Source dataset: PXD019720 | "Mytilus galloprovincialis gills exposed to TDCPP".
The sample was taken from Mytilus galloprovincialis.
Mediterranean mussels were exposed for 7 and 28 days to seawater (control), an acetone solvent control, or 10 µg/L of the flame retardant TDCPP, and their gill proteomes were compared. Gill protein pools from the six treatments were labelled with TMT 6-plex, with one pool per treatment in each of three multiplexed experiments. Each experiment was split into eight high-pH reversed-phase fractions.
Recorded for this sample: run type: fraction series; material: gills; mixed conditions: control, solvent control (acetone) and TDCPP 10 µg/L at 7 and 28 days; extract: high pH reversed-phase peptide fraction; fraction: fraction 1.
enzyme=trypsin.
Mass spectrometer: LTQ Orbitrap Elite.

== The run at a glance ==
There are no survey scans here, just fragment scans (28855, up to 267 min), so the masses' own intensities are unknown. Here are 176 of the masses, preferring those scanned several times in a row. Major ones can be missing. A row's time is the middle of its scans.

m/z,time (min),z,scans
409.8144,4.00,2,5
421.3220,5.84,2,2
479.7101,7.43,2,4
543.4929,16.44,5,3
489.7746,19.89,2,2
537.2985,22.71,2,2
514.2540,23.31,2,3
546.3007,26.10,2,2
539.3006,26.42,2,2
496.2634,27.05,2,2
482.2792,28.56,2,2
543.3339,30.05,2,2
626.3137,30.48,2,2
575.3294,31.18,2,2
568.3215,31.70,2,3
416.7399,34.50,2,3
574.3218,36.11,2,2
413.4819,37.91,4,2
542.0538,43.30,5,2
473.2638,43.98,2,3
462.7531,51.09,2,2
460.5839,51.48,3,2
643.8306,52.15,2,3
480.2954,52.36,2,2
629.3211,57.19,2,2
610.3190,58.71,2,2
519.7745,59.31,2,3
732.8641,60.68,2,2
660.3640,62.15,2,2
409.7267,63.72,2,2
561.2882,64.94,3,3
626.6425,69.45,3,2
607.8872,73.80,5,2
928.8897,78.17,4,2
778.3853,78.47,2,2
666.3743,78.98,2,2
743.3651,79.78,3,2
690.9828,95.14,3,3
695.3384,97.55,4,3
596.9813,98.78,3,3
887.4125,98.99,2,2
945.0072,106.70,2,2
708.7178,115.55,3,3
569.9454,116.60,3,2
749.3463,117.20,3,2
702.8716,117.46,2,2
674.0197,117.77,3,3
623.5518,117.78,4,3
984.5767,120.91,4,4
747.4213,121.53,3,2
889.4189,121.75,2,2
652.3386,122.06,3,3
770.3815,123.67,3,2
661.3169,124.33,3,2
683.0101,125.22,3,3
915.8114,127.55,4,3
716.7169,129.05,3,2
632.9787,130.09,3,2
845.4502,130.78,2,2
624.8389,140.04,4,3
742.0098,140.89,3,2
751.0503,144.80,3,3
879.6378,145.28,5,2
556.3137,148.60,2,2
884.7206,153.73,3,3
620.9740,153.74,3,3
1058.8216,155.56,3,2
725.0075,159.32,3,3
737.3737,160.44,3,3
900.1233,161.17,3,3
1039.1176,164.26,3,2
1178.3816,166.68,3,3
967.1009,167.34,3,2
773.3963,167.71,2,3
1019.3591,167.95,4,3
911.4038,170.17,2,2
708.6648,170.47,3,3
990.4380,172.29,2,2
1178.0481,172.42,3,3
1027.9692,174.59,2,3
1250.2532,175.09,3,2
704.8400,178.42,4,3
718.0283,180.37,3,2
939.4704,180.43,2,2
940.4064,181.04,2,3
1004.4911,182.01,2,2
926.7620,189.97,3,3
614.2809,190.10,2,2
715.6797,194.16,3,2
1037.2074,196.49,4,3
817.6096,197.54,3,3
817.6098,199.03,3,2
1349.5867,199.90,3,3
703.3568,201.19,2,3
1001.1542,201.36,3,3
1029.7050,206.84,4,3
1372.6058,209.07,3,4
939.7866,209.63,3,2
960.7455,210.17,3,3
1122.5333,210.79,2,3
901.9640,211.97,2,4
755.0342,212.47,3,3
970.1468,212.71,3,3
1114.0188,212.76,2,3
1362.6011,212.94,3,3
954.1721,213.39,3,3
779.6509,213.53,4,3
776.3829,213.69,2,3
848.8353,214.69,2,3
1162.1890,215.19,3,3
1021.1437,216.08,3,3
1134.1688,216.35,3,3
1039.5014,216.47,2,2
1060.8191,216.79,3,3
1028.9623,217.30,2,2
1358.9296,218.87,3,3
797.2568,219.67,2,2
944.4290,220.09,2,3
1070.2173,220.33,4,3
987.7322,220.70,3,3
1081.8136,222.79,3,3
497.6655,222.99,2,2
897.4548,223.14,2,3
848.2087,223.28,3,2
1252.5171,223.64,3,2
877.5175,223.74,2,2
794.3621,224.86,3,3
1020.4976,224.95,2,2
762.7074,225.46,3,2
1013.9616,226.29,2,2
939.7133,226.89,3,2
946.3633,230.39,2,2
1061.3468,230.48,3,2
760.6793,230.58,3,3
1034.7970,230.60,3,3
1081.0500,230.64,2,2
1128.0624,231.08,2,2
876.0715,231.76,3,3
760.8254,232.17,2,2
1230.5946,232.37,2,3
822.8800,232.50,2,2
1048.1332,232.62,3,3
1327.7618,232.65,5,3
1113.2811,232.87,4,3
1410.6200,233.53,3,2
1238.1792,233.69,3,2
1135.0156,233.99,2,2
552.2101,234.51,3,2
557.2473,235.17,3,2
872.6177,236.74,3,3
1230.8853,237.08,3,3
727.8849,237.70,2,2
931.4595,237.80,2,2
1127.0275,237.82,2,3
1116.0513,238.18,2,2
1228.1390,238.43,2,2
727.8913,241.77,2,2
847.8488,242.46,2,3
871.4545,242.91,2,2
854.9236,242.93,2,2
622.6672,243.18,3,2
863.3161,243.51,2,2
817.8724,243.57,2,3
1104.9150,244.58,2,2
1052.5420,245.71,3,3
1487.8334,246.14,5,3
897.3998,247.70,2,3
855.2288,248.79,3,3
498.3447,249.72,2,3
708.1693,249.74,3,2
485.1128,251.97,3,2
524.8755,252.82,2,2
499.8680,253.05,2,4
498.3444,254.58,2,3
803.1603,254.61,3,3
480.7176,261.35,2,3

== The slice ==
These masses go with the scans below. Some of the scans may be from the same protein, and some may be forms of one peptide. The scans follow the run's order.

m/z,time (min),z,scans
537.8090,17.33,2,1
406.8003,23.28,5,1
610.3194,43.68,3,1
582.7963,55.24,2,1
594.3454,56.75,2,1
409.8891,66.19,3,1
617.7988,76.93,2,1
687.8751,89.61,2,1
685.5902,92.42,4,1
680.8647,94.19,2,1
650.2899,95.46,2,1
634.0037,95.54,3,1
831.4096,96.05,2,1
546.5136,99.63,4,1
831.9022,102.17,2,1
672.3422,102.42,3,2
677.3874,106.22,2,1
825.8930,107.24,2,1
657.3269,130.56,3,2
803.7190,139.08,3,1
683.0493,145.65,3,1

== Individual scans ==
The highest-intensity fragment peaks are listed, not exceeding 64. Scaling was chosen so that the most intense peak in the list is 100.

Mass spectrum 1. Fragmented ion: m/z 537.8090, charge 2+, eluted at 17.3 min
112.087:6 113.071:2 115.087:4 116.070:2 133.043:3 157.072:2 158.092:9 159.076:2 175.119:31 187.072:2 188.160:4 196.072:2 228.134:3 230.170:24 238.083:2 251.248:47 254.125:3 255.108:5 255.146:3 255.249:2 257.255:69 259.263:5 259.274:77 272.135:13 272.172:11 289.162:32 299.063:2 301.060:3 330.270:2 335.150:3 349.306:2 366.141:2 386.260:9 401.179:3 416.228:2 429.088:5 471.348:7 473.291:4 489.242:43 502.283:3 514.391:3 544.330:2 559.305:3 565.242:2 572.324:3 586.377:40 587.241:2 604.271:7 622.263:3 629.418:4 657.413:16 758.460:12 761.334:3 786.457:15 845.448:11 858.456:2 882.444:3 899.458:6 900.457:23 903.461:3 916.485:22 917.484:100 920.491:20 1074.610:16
Peak assignments:
175.12: y1 +R
289.16: y2 +N
489.24: y4 +AE
604.27: y5 +D
471.35: b2 +LK(tmt)
586.38: b3 +D
657.41: b4 +A
786.46: b5 +E
158.09: y1-NH3
272.14: y2-NH3
401.18: y3-NH3
587.24: y5-NH3
629.42: a4
758.46: a5
1074.61: precursor
544.33: internal K(tmt)DA
112.09: immonium R-NH3
230.17: intact tag
Possible sequences:
1. LK(tmt)DAENR [95%]

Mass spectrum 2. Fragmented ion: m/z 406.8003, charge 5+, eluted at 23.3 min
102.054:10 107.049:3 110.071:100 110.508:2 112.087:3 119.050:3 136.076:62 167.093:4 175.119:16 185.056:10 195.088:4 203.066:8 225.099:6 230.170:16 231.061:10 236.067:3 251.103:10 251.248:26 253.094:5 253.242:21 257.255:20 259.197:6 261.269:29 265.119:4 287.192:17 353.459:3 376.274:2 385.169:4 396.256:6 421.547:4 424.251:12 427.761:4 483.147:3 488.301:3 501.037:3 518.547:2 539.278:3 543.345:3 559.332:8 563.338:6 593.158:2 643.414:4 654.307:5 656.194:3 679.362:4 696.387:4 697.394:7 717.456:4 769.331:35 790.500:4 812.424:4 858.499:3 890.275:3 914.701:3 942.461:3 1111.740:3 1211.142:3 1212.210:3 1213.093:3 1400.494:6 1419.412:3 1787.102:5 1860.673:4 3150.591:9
Peak assignments:
175.12: y1 +R
717.46: y4 +GQK(tmt)
427.76: y5(2+) +H
287.19: b1 +(tmt)-G
424.25: b2 +H
539.28: b3 +D
654.31: b4 +D
769.33: b5 +D
385.17: b5(2+)
643.41: y3-NH3
259.20: a1
396.26: a2
167.09: internal HG-CO
195.09: internal HG
203.07: internal DD-CO
225.10: internal HD-CO
231.06: internal DD
253.09: internal HD
483.15: internal HDDD
543.35: internal GQK(tmt)
102.05: immonium E
110.07: immonium H
112.09: immonium R-NH3
136.08: immonium Y
230.17: intact tag
Possible sequences:
1. (tmt)-GHDDDYEDHGQK(tmt)R [99%]

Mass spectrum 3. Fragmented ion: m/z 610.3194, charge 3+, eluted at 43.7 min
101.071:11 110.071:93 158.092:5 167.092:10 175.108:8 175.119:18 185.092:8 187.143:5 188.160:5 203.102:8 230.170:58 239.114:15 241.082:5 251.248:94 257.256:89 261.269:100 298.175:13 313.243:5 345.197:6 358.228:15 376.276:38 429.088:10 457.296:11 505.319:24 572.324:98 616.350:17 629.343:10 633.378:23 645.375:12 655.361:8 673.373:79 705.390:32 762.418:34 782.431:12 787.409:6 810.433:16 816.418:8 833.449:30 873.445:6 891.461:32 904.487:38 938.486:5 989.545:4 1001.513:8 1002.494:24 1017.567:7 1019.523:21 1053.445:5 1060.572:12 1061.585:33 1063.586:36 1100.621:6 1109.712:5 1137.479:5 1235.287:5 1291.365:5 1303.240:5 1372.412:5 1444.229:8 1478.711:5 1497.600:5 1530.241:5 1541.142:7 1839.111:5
Peak assignments:
376.28: y1 +K(tmt)
505.32: y2 +E
633.38: y3 +Q
762.42: y4 +E
891.46: y5 +E
1019.52: y6 +Q
358.23: b1 +(tmt)-Q
457.30: b2 +V
572.32: b3 +D
673.37: b4 +T
810.43: b5 +H
938.49: b6 +Q
616.35: y3-NH3
873.45: y5-H2O
1001.51: y6-H2O
1002.49: y6-NH3
655.36: b4-H2O
645.38: a4
782.43: a5
239.11: internal TH
101.07: immonium Q
110.07: immonium H
230.17: intact tag
Possible sequences:
1. (tmt)-QVDTHQEEQEK(tmt) [99%]

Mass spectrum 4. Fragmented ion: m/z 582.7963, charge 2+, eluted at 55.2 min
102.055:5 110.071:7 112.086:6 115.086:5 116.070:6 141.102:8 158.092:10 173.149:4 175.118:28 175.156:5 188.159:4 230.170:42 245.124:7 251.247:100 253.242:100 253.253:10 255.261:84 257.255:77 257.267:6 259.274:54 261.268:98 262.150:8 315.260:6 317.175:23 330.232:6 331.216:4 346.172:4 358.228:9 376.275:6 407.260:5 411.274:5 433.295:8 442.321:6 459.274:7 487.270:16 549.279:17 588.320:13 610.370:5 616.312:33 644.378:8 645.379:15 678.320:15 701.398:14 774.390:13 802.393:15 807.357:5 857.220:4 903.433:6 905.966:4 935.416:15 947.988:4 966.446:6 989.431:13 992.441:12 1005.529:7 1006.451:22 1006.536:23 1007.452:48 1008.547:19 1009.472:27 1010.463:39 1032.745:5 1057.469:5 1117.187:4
Peak assignments:
175.12: y1 +R
262.15: y2 +S
549.28: y4 +WT
678.32: y5 +E
807.36: y6 +E
358.23: b1 +(tmt)-Q
487.27: b2 +E
616.31: b3 +E
802.39: b4 +W
903.43: b5 +T
158.09: y1-NH3
245.12: y2-NH3
346.17: y3-NH3
330.23: a1
459.27: a2
588.32: a3
102.06: immonium E
112.09: immonium R-NH3
230.17: intact tag
Possible sequences:
1. (tmt)-QEEWTSR [99%]

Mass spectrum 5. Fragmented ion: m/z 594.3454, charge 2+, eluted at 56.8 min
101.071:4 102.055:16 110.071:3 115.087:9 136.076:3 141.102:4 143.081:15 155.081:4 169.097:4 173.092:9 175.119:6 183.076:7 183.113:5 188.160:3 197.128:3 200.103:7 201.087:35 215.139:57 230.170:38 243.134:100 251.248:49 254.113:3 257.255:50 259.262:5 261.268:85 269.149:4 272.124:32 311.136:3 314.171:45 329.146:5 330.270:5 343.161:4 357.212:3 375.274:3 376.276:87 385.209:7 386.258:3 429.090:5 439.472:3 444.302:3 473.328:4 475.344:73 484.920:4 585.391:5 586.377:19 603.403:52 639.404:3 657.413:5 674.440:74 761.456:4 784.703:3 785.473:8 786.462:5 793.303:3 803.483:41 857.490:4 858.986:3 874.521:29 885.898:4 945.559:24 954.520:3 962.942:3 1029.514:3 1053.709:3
Peak assignments:
376.28: y1 +K(tmt)
475.34: y2 +V
603.40: y3 +Q
674.44: y4 +A
803.48: y5 +E
874.52: y6 +A
945.56: y7 +A
243.13: b2 +LE
314.17: b3 +A
385.21: b4 +A
585.39: y3-H2O
586.38: y3-NH3
657.41: y4-NH3
785.47: y5-H2O
786.46: y5-NH3
857.49: y6-NH3
215.14: a2
357.21: a4
115.09: internal AA-CO
143.08: internal AA
173.09: internal EA-CO
183.08: internal EA-H2O
200.10: internal AQ
201.09: internal EA
254.11: internal EAA-H2O
272.12: internal EAA
311.14: internal EAQ-H2O
329.15: internal EAQ
343.16: internal AAEA
101.07: immonium Q
102.06: immonium E
230.17: intact tag
Possible sequences:
1. LEAAEAQVK(tmt) [99%]

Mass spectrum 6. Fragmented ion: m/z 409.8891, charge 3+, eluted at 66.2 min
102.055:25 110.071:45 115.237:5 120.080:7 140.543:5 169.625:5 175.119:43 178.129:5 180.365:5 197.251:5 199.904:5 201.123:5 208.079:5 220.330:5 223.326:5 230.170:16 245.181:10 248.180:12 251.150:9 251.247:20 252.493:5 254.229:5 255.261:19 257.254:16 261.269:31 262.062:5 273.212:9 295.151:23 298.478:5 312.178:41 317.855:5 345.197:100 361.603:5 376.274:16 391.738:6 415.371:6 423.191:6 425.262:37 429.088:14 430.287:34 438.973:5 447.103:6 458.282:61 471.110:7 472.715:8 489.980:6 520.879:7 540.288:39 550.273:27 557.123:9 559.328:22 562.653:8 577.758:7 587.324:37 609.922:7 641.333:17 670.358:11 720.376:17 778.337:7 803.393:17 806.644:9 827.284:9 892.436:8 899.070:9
Peak assignments:
175.12: y1 +R
312.18: y2 +H
425.26: y3 +L
540.29: y4 +D
641.33: y5 +T
345.20: b1 +(tmt)-D
458.28: b2 +L
587.32: b3 +E
803.39: b5 +TD
295.15: y2-NH3
670.36: b4-H2O
430.29: a2
559.33: a3
251.15: internal LH
102.06: immonium E
110.07: immonium H
230.17: intact tag
Possible sequences:
1. (tmt)-DLETDLHR [99%]

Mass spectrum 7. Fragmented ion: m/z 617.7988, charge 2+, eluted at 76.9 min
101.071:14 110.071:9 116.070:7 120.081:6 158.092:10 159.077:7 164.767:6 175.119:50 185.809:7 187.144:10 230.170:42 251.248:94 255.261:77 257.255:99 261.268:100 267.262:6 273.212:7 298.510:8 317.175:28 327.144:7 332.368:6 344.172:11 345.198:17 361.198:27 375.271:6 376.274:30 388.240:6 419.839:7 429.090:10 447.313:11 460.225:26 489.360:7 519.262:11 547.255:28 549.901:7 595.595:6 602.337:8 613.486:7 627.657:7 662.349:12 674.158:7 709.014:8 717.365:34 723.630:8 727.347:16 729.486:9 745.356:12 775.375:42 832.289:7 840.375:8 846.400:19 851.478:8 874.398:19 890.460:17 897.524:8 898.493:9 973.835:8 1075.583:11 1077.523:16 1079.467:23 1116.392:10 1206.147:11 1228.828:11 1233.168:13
Peak assignments:
175.12: y1 +R
361.20: y2 +W
775.38: y6
345.20: b1 +(tmt)-D
460.23: b2 +D
547.26: b3 +S
745.36: b5 +PT
874.40: b6 +E
158.09: y1-NH3
344.17: y2-NH3
727.35: b5-H2O
519.26: a3
717.37: a5
846.40: a6
230.17: intact tag
Possible sequences:
1. (tmt)-DDSPTEWR [80%]

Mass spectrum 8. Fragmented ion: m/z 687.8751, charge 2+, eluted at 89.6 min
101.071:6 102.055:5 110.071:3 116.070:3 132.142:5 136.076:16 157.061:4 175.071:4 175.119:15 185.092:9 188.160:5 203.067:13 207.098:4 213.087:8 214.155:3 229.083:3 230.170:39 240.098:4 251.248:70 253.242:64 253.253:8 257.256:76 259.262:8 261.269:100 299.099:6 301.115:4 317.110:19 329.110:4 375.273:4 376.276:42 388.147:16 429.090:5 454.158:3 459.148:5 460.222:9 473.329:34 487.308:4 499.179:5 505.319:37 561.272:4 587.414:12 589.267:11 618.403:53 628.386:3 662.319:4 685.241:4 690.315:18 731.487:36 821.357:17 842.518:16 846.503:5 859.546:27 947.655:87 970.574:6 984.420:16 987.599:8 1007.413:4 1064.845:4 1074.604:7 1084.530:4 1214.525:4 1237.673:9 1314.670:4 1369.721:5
Peak assignments:
376.28: y1 +K(tmt)
505.32: y2 +E
618.40: y3 +L
731.49: y4 +L
859.55: y5 +Q
987.60: y6 +Q
203.07: b2 +SD
317.11: b3 +N
388.15: b4 +A
487.31: y2-H2O
842.52: y5-NH3
970.57: y6-NH3
299.10: b3-H2O
499.18: b5-NH3
175.07: a2
301.12: internal DNA
101.07: immonium Q
102.06: immonium E
230.17: intact tag
Possible sequences:
1. SDNAQQLLEK(tmt) [99%]

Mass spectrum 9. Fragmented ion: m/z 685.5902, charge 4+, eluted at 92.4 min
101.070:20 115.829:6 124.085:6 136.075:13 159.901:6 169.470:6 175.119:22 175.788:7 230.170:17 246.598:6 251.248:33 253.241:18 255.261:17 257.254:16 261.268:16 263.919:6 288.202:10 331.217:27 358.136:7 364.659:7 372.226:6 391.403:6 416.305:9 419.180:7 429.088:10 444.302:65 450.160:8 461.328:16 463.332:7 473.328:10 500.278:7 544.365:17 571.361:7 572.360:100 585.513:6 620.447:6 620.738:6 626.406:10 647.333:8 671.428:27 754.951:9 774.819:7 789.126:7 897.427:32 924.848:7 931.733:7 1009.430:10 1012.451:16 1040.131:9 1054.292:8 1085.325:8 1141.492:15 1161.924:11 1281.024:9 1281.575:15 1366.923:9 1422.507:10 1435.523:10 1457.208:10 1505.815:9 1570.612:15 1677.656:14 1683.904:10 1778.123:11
Peak assignments:
175.12: y1 +R
288.20: y2 +I
647.33: y5 +EET
897.43: y7 +SY
1012.45: y8 +D
1141.49: y9 +E
331.22: b1 +(tmt)-T
444.30: b2 +L
572.36: b3 +Q
671.43: b4 +V
372.23: y3-NH3
500.28: y4-H2O
416.31: a2
544.37: a3
358.14: internal QND
101.07: immonium Q
136.08: immonium Y
230.17: intact tag
Possible sequences:
1. (tmt)-TLQVQNDQASQREDSYEETIR [99%]

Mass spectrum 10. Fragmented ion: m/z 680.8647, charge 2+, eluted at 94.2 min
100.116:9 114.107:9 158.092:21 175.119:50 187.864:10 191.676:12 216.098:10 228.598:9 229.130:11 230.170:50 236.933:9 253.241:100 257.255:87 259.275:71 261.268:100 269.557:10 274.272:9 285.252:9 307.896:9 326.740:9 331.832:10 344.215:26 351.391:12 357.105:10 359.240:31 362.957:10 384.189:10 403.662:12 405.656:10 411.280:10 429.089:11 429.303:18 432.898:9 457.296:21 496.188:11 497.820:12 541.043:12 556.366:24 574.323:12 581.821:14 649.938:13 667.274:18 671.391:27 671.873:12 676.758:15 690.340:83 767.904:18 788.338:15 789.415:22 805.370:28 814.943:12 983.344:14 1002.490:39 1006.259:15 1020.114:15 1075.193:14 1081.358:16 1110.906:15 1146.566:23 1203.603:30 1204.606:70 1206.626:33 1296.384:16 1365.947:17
Peak assignments:
175.12: y1 +R
359.24: y3 +LA
690.34: y6 +SED
805.37: y7 +N(deam)
344.22: b1 +(tmt)-N
457.30: b2 +I
556.37: b3 +V
671.39: b4 +N(deam)
1002.49: b7 +SED
158.09: y1-NH3
229.13: y2-NH3
788.34: y7-NH3
429.30: a2
230.17: intact tag
Possible sequences:
1. (tmt)-NIVN(deam)SEDLAR [99%]

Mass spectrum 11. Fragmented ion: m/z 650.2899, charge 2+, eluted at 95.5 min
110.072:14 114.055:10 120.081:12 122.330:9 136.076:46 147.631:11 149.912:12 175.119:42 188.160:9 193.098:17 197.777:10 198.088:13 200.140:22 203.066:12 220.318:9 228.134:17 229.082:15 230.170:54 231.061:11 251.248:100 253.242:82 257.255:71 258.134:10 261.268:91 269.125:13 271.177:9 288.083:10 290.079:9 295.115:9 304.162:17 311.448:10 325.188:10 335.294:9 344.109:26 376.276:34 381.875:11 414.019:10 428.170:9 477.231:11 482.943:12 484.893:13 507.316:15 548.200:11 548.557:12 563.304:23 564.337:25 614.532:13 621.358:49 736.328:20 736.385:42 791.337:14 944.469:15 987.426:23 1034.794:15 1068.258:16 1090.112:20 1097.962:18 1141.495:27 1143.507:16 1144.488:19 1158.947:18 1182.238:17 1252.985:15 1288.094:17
Peak assignments:
376.28: y1 +K(tmt)
507.32: y2 +M
564.34: y3 +G
621.36: y4 +G
736.39: y5 +D
114.06: b1 +(ac)-A
229.08: b2 +D
344.11: b3 +D
136.08: immonium Y
230.17: intact tag
Possible sequences:
1. (ac)-ADDGYDGGMK(tmt) [99%]

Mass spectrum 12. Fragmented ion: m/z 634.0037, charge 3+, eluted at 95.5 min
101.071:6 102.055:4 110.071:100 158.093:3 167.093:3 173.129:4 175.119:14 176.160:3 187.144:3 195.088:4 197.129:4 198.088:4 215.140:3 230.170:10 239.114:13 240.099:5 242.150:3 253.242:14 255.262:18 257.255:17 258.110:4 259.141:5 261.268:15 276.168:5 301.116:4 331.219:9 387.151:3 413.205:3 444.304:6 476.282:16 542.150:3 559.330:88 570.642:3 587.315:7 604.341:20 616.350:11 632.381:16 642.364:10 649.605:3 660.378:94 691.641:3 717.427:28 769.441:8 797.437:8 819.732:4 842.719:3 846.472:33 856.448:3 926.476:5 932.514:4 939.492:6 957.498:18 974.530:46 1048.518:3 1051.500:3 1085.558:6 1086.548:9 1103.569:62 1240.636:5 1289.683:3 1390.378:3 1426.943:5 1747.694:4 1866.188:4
Peak assignments:
175.12: y1 +R
276.17: y2 +T
476.28: y4 +SL
604.34: y5 +Q
717.43: y6 +I
846.47: y7 +E
974.53: y8 +Q
1103.57: y9 +E
1240.64: y10 +H
331.22: b1 +(tmt)-T
444.30: b2 +I
559.33: b3 +D
660.38: b4 +T
797.44: b5 +H
926.48: b6 +E
158.09: y1-NH3
259.14: y2-NH3
587.32: y5-NH3
957.50: y8-NH3
1085.56: y9-H2O
1086.55: y9-NH3
642.36: b4-H2O
632.38: a4
769.44: a5
187.14: internal LT-CO
197.13: internal LT-H2O
215.14: internal LT
239.11: internal TH
240.10: internal EQ-H2O
242.15: internal IQ
258.11: internal EQ
387.15: internal EQE
101.07: immonium Q
102.06: immonium E
110.07: immonium H
230.17: intact tag
Possible sequences:
1. (tmt)-TIDTHEQEIQSLTR [99%]

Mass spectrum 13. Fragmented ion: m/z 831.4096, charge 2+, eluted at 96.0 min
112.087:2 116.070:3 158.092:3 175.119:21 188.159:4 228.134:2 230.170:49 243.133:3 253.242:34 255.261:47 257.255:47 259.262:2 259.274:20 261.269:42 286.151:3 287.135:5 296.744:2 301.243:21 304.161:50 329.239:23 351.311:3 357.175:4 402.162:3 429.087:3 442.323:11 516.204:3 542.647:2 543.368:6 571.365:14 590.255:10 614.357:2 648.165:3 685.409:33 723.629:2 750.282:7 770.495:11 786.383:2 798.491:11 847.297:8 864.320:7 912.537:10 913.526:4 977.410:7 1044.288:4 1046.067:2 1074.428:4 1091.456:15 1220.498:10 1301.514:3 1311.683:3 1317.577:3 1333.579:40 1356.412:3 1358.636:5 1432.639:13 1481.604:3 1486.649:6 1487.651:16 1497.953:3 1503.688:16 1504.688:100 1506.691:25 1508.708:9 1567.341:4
Peak assignments:
175.12: y1 +R
304.16: y2 +E
590.26: y5 +GND
750.28: y6 +C(cam)
864.32: y7 +N
977.41: y8 +L
1091.46: y9 +N
1220.50: y10 +E
1333.58: y11 +L
329.24: b1 +(tmt)-V
442.32: b2 +L
571.37: b3 +E
685.41: b4 +N
798.49: b5 +L
912.54: b6 +N
158.09: y1-NH3
286.15: y2-H2O
287.14: y2-NH3
402.16: y3-NH3
516.20: y4-NH3
847.30: y7-NH3
1074.43: y9-NH3
301.24: a1
543.37: a3
770.50: a5
357.18: internal LEN
112.09: immonium R-NH3
230.17: intact tag
Possible sequences:
1. (tmt)-VLENLNC(cam)GNDER [99%]

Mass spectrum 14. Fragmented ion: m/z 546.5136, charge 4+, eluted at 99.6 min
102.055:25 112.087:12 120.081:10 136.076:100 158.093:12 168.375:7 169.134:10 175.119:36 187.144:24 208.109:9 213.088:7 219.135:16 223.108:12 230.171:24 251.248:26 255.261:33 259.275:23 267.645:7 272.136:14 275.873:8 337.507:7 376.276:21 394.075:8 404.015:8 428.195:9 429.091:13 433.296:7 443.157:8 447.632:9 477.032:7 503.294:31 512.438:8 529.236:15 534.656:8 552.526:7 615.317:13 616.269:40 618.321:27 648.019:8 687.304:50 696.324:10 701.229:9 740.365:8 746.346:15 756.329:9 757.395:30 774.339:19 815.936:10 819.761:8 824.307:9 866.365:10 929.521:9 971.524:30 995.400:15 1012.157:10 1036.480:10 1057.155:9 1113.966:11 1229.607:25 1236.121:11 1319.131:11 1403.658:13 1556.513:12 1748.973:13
Peak assignments:
175.12: y1 +R
503.29: y4 +LTN
618.32: y5 +D
687.30: b6
774.34: b7 +S
158.09: y1-NH3
272.14: y2-NH3
757.40: y6-NH3
971.52: y8-NH3
1229.61: y10-NH3
740.37: y12-NH3(2+)
756.33: b7-H2O
746.35: a7
529.24: internal QRED
102.06: immonium E
112.09: immonium R-NH3
136.08: immonium Y
Possible sequences:
1. ASQREDSYEETIRDLTNR [90%]

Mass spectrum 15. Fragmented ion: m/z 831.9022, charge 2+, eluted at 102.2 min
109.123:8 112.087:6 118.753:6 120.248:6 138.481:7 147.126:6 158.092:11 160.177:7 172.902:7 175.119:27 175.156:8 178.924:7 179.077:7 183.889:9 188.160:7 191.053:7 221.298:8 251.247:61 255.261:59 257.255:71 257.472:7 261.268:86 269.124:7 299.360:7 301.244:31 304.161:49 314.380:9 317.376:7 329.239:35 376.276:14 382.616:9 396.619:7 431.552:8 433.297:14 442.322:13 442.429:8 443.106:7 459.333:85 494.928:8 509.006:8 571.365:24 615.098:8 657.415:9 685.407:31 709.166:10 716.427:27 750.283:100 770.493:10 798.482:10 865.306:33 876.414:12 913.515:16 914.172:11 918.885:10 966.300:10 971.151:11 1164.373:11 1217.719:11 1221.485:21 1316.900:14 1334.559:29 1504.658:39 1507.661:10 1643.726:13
Compared with scan 13, this peptide measures about 0.99 Da heavier. Shared peaks include scan 13's b1, b2, b3, b4, y1, y2 and y6. Moved by the same mass: that scan's b6 to 913.52, y7 to 865.31, y10 to 1221.49, y11 to 1334.56.
Peak assignments:
175.12: y1 +R
304.16: y2 +E
750.28: y6
865.31: y7 +N(deam)
1221.49: y10 +ENL
1334.56: y11 +L
329.24: b1 +(tmt)-V
442.32: b2 +L
571.37: b3 +E
685.41: b4 +N
913.52: b6 +LN(deam)
158.09: y1-NH3
301.24: a1
657.42: a4
112.09: immonium R-NH3
Possible sequences:
1. (tmt)-VLENLN(deam)C(cam)GNDER [99%]

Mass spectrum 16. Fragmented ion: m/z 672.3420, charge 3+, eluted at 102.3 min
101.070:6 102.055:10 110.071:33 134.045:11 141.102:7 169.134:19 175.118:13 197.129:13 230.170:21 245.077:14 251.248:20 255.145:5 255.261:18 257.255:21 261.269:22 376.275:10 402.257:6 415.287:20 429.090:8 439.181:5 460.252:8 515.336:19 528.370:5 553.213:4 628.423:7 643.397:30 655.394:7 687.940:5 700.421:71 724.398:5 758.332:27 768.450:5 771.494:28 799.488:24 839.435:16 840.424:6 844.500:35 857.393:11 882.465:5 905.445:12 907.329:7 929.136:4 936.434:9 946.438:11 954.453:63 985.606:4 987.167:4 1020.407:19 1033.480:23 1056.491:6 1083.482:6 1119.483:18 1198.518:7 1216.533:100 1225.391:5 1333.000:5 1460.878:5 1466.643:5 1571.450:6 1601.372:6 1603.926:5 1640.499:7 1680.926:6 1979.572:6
Peak assignments:
175.12: y1 +R
460.25: y4 +TSP
946.44: y8
1033.48: y9 +S
402.26: b2 +(tmt)-AT
515.34: b3 +L
628.42: b4 +I
844.50: b6 +TD
255.15: y2-NH3
102.06: immonium E
110.07: immonium H
230.17: intact tag
Possible sequences:
1. (tmt)-ATLITDHSLEEDTSPR via the M+1 peak [90%]

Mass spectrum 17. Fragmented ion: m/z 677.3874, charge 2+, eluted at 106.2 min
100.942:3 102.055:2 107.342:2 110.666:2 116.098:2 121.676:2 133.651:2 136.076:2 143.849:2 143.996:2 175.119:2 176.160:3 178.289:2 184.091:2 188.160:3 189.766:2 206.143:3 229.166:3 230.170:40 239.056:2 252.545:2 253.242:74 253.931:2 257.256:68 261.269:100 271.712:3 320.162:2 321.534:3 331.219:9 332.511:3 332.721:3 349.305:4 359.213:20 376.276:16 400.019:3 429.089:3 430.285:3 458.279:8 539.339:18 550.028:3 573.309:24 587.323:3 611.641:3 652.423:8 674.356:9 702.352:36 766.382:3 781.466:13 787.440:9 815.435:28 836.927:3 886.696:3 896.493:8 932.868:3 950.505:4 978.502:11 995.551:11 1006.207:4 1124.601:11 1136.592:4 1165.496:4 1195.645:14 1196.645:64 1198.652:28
Peak assignments:
376.28: y1 +K(tmt)
539.34: y2 +Y
652.42: y3 +L
781.47: y4 +E
896.49: y5 +D
359.21: b1 +(tmt)-E
458.28: b2 +V
573.31: b3 +D
702.35: b4 +E
815.44: b5 +L
978.50: b6 +Y
331.22: a1
430.29: a2
674.36: a4
787.44: a5
950.51: a6
102.06: immonium E
136.08: immonium Y
230.17: intact tag
Possible sequences:
1. (tmt)-EVDELYK(tmt) [99%]

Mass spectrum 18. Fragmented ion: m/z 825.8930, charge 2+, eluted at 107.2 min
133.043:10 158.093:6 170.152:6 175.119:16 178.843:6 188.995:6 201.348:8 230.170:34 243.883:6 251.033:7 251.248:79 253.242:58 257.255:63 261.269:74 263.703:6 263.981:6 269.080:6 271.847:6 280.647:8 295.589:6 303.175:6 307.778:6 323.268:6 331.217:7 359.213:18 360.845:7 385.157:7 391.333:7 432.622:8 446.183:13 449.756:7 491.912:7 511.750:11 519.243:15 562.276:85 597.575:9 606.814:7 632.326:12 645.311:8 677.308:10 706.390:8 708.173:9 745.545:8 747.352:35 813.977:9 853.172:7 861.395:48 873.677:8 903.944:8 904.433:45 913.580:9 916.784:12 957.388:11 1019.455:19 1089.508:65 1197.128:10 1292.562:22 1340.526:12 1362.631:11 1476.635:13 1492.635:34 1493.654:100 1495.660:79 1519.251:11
Peak assignments:
175.12: y1 +R
303.18: y3 +AG
562.28: y5 +VC(cam)
677.31: y6 +D
904.43: y8 +NI
1019.46: y9 +D
1292.56: y11 +C(cam)L
359.21: b1 +(tmt)-E
519.24: b2 +C(cam)
632.33: b3 +L
747.35: b4 +D
861.40: b5 +N
1089.51: b7 +ID
158.09: y1-NH3
446.18: y4-NH3
331.22: a1
133.04: immonium C(cam)
230.17: intact tag
Possible sequences:
1. (tmt)-EC(cam)LDNIDVC(cam)AGR [99%]

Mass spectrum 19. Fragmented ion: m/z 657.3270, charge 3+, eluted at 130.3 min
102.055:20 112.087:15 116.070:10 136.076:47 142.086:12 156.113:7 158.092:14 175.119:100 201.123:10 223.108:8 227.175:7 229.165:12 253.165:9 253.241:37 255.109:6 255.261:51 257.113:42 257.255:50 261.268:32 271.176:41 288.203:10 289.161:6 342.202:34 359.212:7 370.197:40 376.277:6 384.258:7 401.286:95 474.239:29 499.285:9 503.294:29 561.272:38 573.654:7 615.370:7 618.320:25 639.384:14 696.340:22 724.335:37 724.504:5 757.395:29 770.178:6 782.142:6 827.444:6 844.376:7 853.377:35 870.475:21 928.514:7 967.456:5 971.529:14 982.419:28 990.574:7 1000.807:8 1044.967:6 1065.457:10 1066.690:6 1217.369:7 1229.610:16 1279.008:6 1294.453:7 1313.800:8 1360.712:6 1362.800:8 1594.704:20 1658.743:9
Compared with scan 14, this peptide measures about 213.07 Da lighter. Shared peaks include scan 14's y1, y4 and y5. Moved by the same mass: scan 14's b6 to 474.24 (b2 here), b7 to 561.27 (b3 here).
Peak assignments:
175.12: y1 +R
289.16: y2 +N
503.29: y4 +LT
618.32: y5 +D
359.21: b1 +(tmt)-E
474.24: b2 +D
561.27: b3 +S
724.34: b4 +Y
853.38: b5 +E
982.42: b6 +E
158.09: y1-NH3
757.40: y6-NH3
870.48: y7-NH3
971.53: y8-NH3
1229.61: y10-NH3
1065.46: b7-H2O
696.34: a4
102.06: immonium E
112.09: immonium R-NH3
136.08: immonium Y
Possible sequences:
1. (tmt)-EDSYEETIRDLTNR [99%]

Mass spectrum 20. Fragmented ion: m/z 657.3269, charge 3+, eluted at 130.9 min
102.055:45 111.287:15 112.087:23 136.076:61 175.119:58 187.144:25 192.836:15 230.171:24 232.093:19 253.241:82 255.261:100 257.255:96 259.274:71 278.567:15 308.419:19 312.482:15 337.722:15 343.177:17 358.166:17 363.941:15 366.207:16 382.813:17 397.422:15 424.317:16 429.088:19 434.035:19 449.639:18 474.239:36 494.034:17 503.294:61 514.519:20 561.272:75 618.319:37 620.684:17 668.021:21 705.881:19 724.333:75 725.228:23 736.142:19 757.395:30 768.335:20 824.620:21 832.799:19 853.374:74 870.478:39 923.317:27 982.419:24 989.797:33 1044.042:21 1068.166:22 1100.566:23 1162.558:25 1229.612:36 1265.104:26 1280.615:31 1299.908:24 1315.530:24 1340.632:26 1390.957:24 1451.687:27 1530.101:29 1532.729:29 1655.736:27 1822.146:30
The same precursor as scan 19. Shared peaks include scan 19's b2, b3, b4, b5, b6, y1, y4 and y5.
Peak assignments:
175.12: y1 +R
503.29: y4 +LTN
618.32: y5 +D
474.24: b2 +(tmt)-ED
561.27: b3 +S
724.33: b4 +Y
853.37: b5 +E
982.42: b6 +E
757.40: y6-NH3
870.48: y7-NH3
1100.57: y9-NH3
1229.61: y10-NH3
102.06: immonium E
112.09: immonium R-NH3
136.08: immonium Y
230.17: intact tag
Possible sequences:
1. (tmt)-EDSYEETIRDLTNR [98%]

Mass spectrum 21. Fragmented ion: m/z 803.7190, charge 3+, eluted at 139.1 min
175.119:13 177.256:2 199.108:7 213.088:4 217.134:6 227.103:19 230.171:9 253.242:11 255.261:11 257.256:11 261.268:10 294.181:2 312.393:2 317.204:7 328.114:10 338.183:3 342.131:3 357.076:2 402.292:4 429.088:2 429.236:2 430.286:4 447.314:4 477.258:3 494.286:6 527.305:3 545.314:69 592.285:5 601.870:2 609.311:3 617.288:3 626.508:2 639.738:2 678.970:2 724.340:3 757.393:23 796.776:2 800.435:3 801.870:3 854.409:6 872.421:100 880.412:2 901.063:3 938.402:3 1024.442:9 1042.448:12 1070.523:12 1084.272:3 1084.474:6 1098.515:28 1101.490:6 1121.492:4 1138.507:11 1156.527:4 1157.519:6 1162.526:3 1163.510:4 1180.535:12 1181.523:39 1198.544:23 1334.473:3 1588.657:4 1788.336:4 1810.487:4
Peak assignments:
175.12: y1 +R
494.29: y3 +YR
609.31: y4 +D
724.34: y5 +D
1101.49: y8 +FTE
1198.54: y9 +P
317.20: b1 +(tmt)-S
430.29: b2 +L
545.31: b3 +D
757.39: b5 +PD
872.42: b6 +D
1098.52: b8 +PE
477.26: y3-NH3
592.29: y4-NH3
1084.47: y8-NH3
1180.54: y9-H2O
1181.52: y9-NH3
527.31: b3-H2O
854.41: b6-H2O
402.29: a2
1070.52: a8
199.11: internal PE-CO
213.09: internal DP
227.10: internal PE
328.11: internal DPD
342.13: internal DPE
230.17: intact tag
Possible sequences:
1. (tmt)-SLDPDDPEIPFTEDDYRR [99%]

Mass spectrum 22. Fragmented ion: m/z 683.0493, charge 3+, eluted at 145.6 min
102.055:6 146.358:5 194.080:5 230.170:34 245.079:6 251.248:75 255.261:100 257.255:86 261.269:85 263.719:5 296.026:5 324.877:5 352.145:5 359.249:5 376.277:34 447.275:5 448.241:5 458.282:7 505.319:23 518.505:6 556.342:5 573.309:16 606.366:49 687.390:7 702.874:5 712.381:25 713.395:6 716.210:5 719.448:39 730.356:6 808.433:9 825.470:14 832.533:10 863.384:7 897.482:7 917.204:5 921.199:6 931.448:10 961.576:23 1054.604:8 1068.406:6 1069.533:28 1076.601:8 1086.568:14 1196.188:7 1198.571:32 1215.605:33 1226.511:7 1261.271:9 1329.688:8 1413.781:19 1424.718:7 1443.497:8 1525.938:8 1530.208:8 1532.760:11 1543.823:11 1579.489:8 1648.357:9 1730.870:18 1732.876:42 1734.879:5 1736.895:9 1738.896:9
Peak assignments:
376.28: y1 +K(tmt)
505.32: y2 +E
606.37: y3 +T
719.45: y4 +L
832.53: y5 +L
961.58: y6 +E
1076.60: y7 +D
458.28: b2 +(tmt)-EV
573.31: b3 +D
1086.57: b7
1215.61: b8 +E
359.25: y1-NH3
712.38: b4-NH3
825.47: b5-NH3
1069.53: b7-NH3
1198.57: b8-NH3
102.06: immonium E
230.17: intact tag
Possible sequences:
1. (tmt)-EVDRLEDELLTEK(tmt) [99%]

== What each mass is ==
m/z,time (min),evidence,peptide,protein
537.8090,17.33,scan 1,LK(tmt)DAENR,Tropomyosin (P91958)
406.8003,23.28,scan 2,(tmt)-GHDDDYEDHGQK(tmt)R,Heterogeneous nuclear ribonucleoprotein K (A0A8B6C7D8)
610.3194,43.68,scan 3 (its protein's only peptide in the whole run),(tmt)-QVDTHQEEQEK(tmt),Ubiquitin-like-conjugating enzyme ATG3 (A0A8B6HFH4) (rests on one peptide)
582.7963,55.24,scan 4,(tmt)-QEEWTSR,Adenylate kinase (A0A8B6CT20)
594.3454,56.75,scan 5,LEAAEAQVK(tmt),a variant or close relative of Tropomyosin (P91958)
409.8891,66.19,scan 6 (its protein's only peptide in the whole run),(tmt)-DLETDLHR,EF-hand domain-containing protein (A0A8B6CJY1) (rests on one peptide)
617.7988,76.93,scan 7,(tmt)-DDSPTEWR (uncertain),"VWFA domain-containing protein (A0A8B6E074), if the peptide is right"
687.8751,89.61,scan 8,SDNAQQLLEK(tmt),Histone H2A (A0A8B6DKU4)
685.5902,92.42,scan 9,(tmt)-TLQVQNDQASQREDSYEETIR,Tropomyosin (P91958)
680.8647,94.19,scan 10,(tmt)-NIVN(deam)SEDLAR,phenylalanine--tRNA ligase (A0A8B6EBF2)
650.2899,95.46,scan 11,(ac)-ADDGYDGGMK(tmt),Heterogeneous nuclear ribonucleoprotein K (A0A8B6C7D8)
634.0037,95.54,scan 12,(tmt)-TIDTHEQEIQSLTR,a variant or close relative of Tropomyosin (P91958)
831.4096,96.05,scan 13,(tmt)-VLENLNC(cam)GNDER,Tropomyosin (P91958)
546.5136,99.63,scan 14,ASQREDSYEETIRDLTNR,Tropomyosin (P91958)
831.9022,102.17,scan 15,(tmt)-VLENLN(deam)C(cam)GNDER,Tropomyosin (P91958)
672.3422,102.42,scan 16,(tmt)-ATLITDHSLEEDTSPR via the M+1 peak,VWFA domain-containing protein (A0A8B6E074)
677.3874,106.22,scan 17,(tmt)-EVDELYK(tmt),Histone H2A (A0A8B6DKU4)
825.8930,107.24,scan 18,(tmt)-EC(cam)LDNIDVC(cam)AGR,VWFA domain-containing protein (A0A8B6E074)
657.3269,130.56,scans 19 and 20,(tmt)-EDSYEETIRDLTNR,Tropomyosin (P91958)
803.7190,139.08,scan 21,(tmt)-SLDPDDPEIPFTEDDYRR,Adenylate kinase (A0A8B6CT20)
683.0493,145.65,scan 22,(tmt)-EVDRLEDELLTEK(tmt),Tropomyosin (P91958)

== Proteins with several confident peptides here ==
- Scans 1, 5, 9, 12, 13, 14, 15, 19, 20 and 22: 8 peptides of Tropomyosin (P91958) or of its close relatives.
- Scans 2 and 11: 2 peptides of Heterogeneous nuclear ribonucleoprotein K (MGAL_10B008791, A0A8B6C7D8). These scans cover residues 2-11 and 13-25 of its 491 residues.
- Scans 4 and 21: 2 peptides of Adenylate kinase (MGAL_10B025828, A0A8B6CT20). These scans cover residues 153-170 and 644-650 of its 712 residues.
- Scans 8 and 17: 2 peptides of Histone H2A (MGAL_10B002524, A0A8B6DKU4). These scans cover residues 242-248 and 281-290 of its 369 residues.
- Scans 16 and 18: 2 peptides of VWFA domain-containing protein (MGAL_10B020581, A0A8B6E074). These scans cover residues 127-142 and 415-426 of its 1053 residues. Scan 7 may belong here too.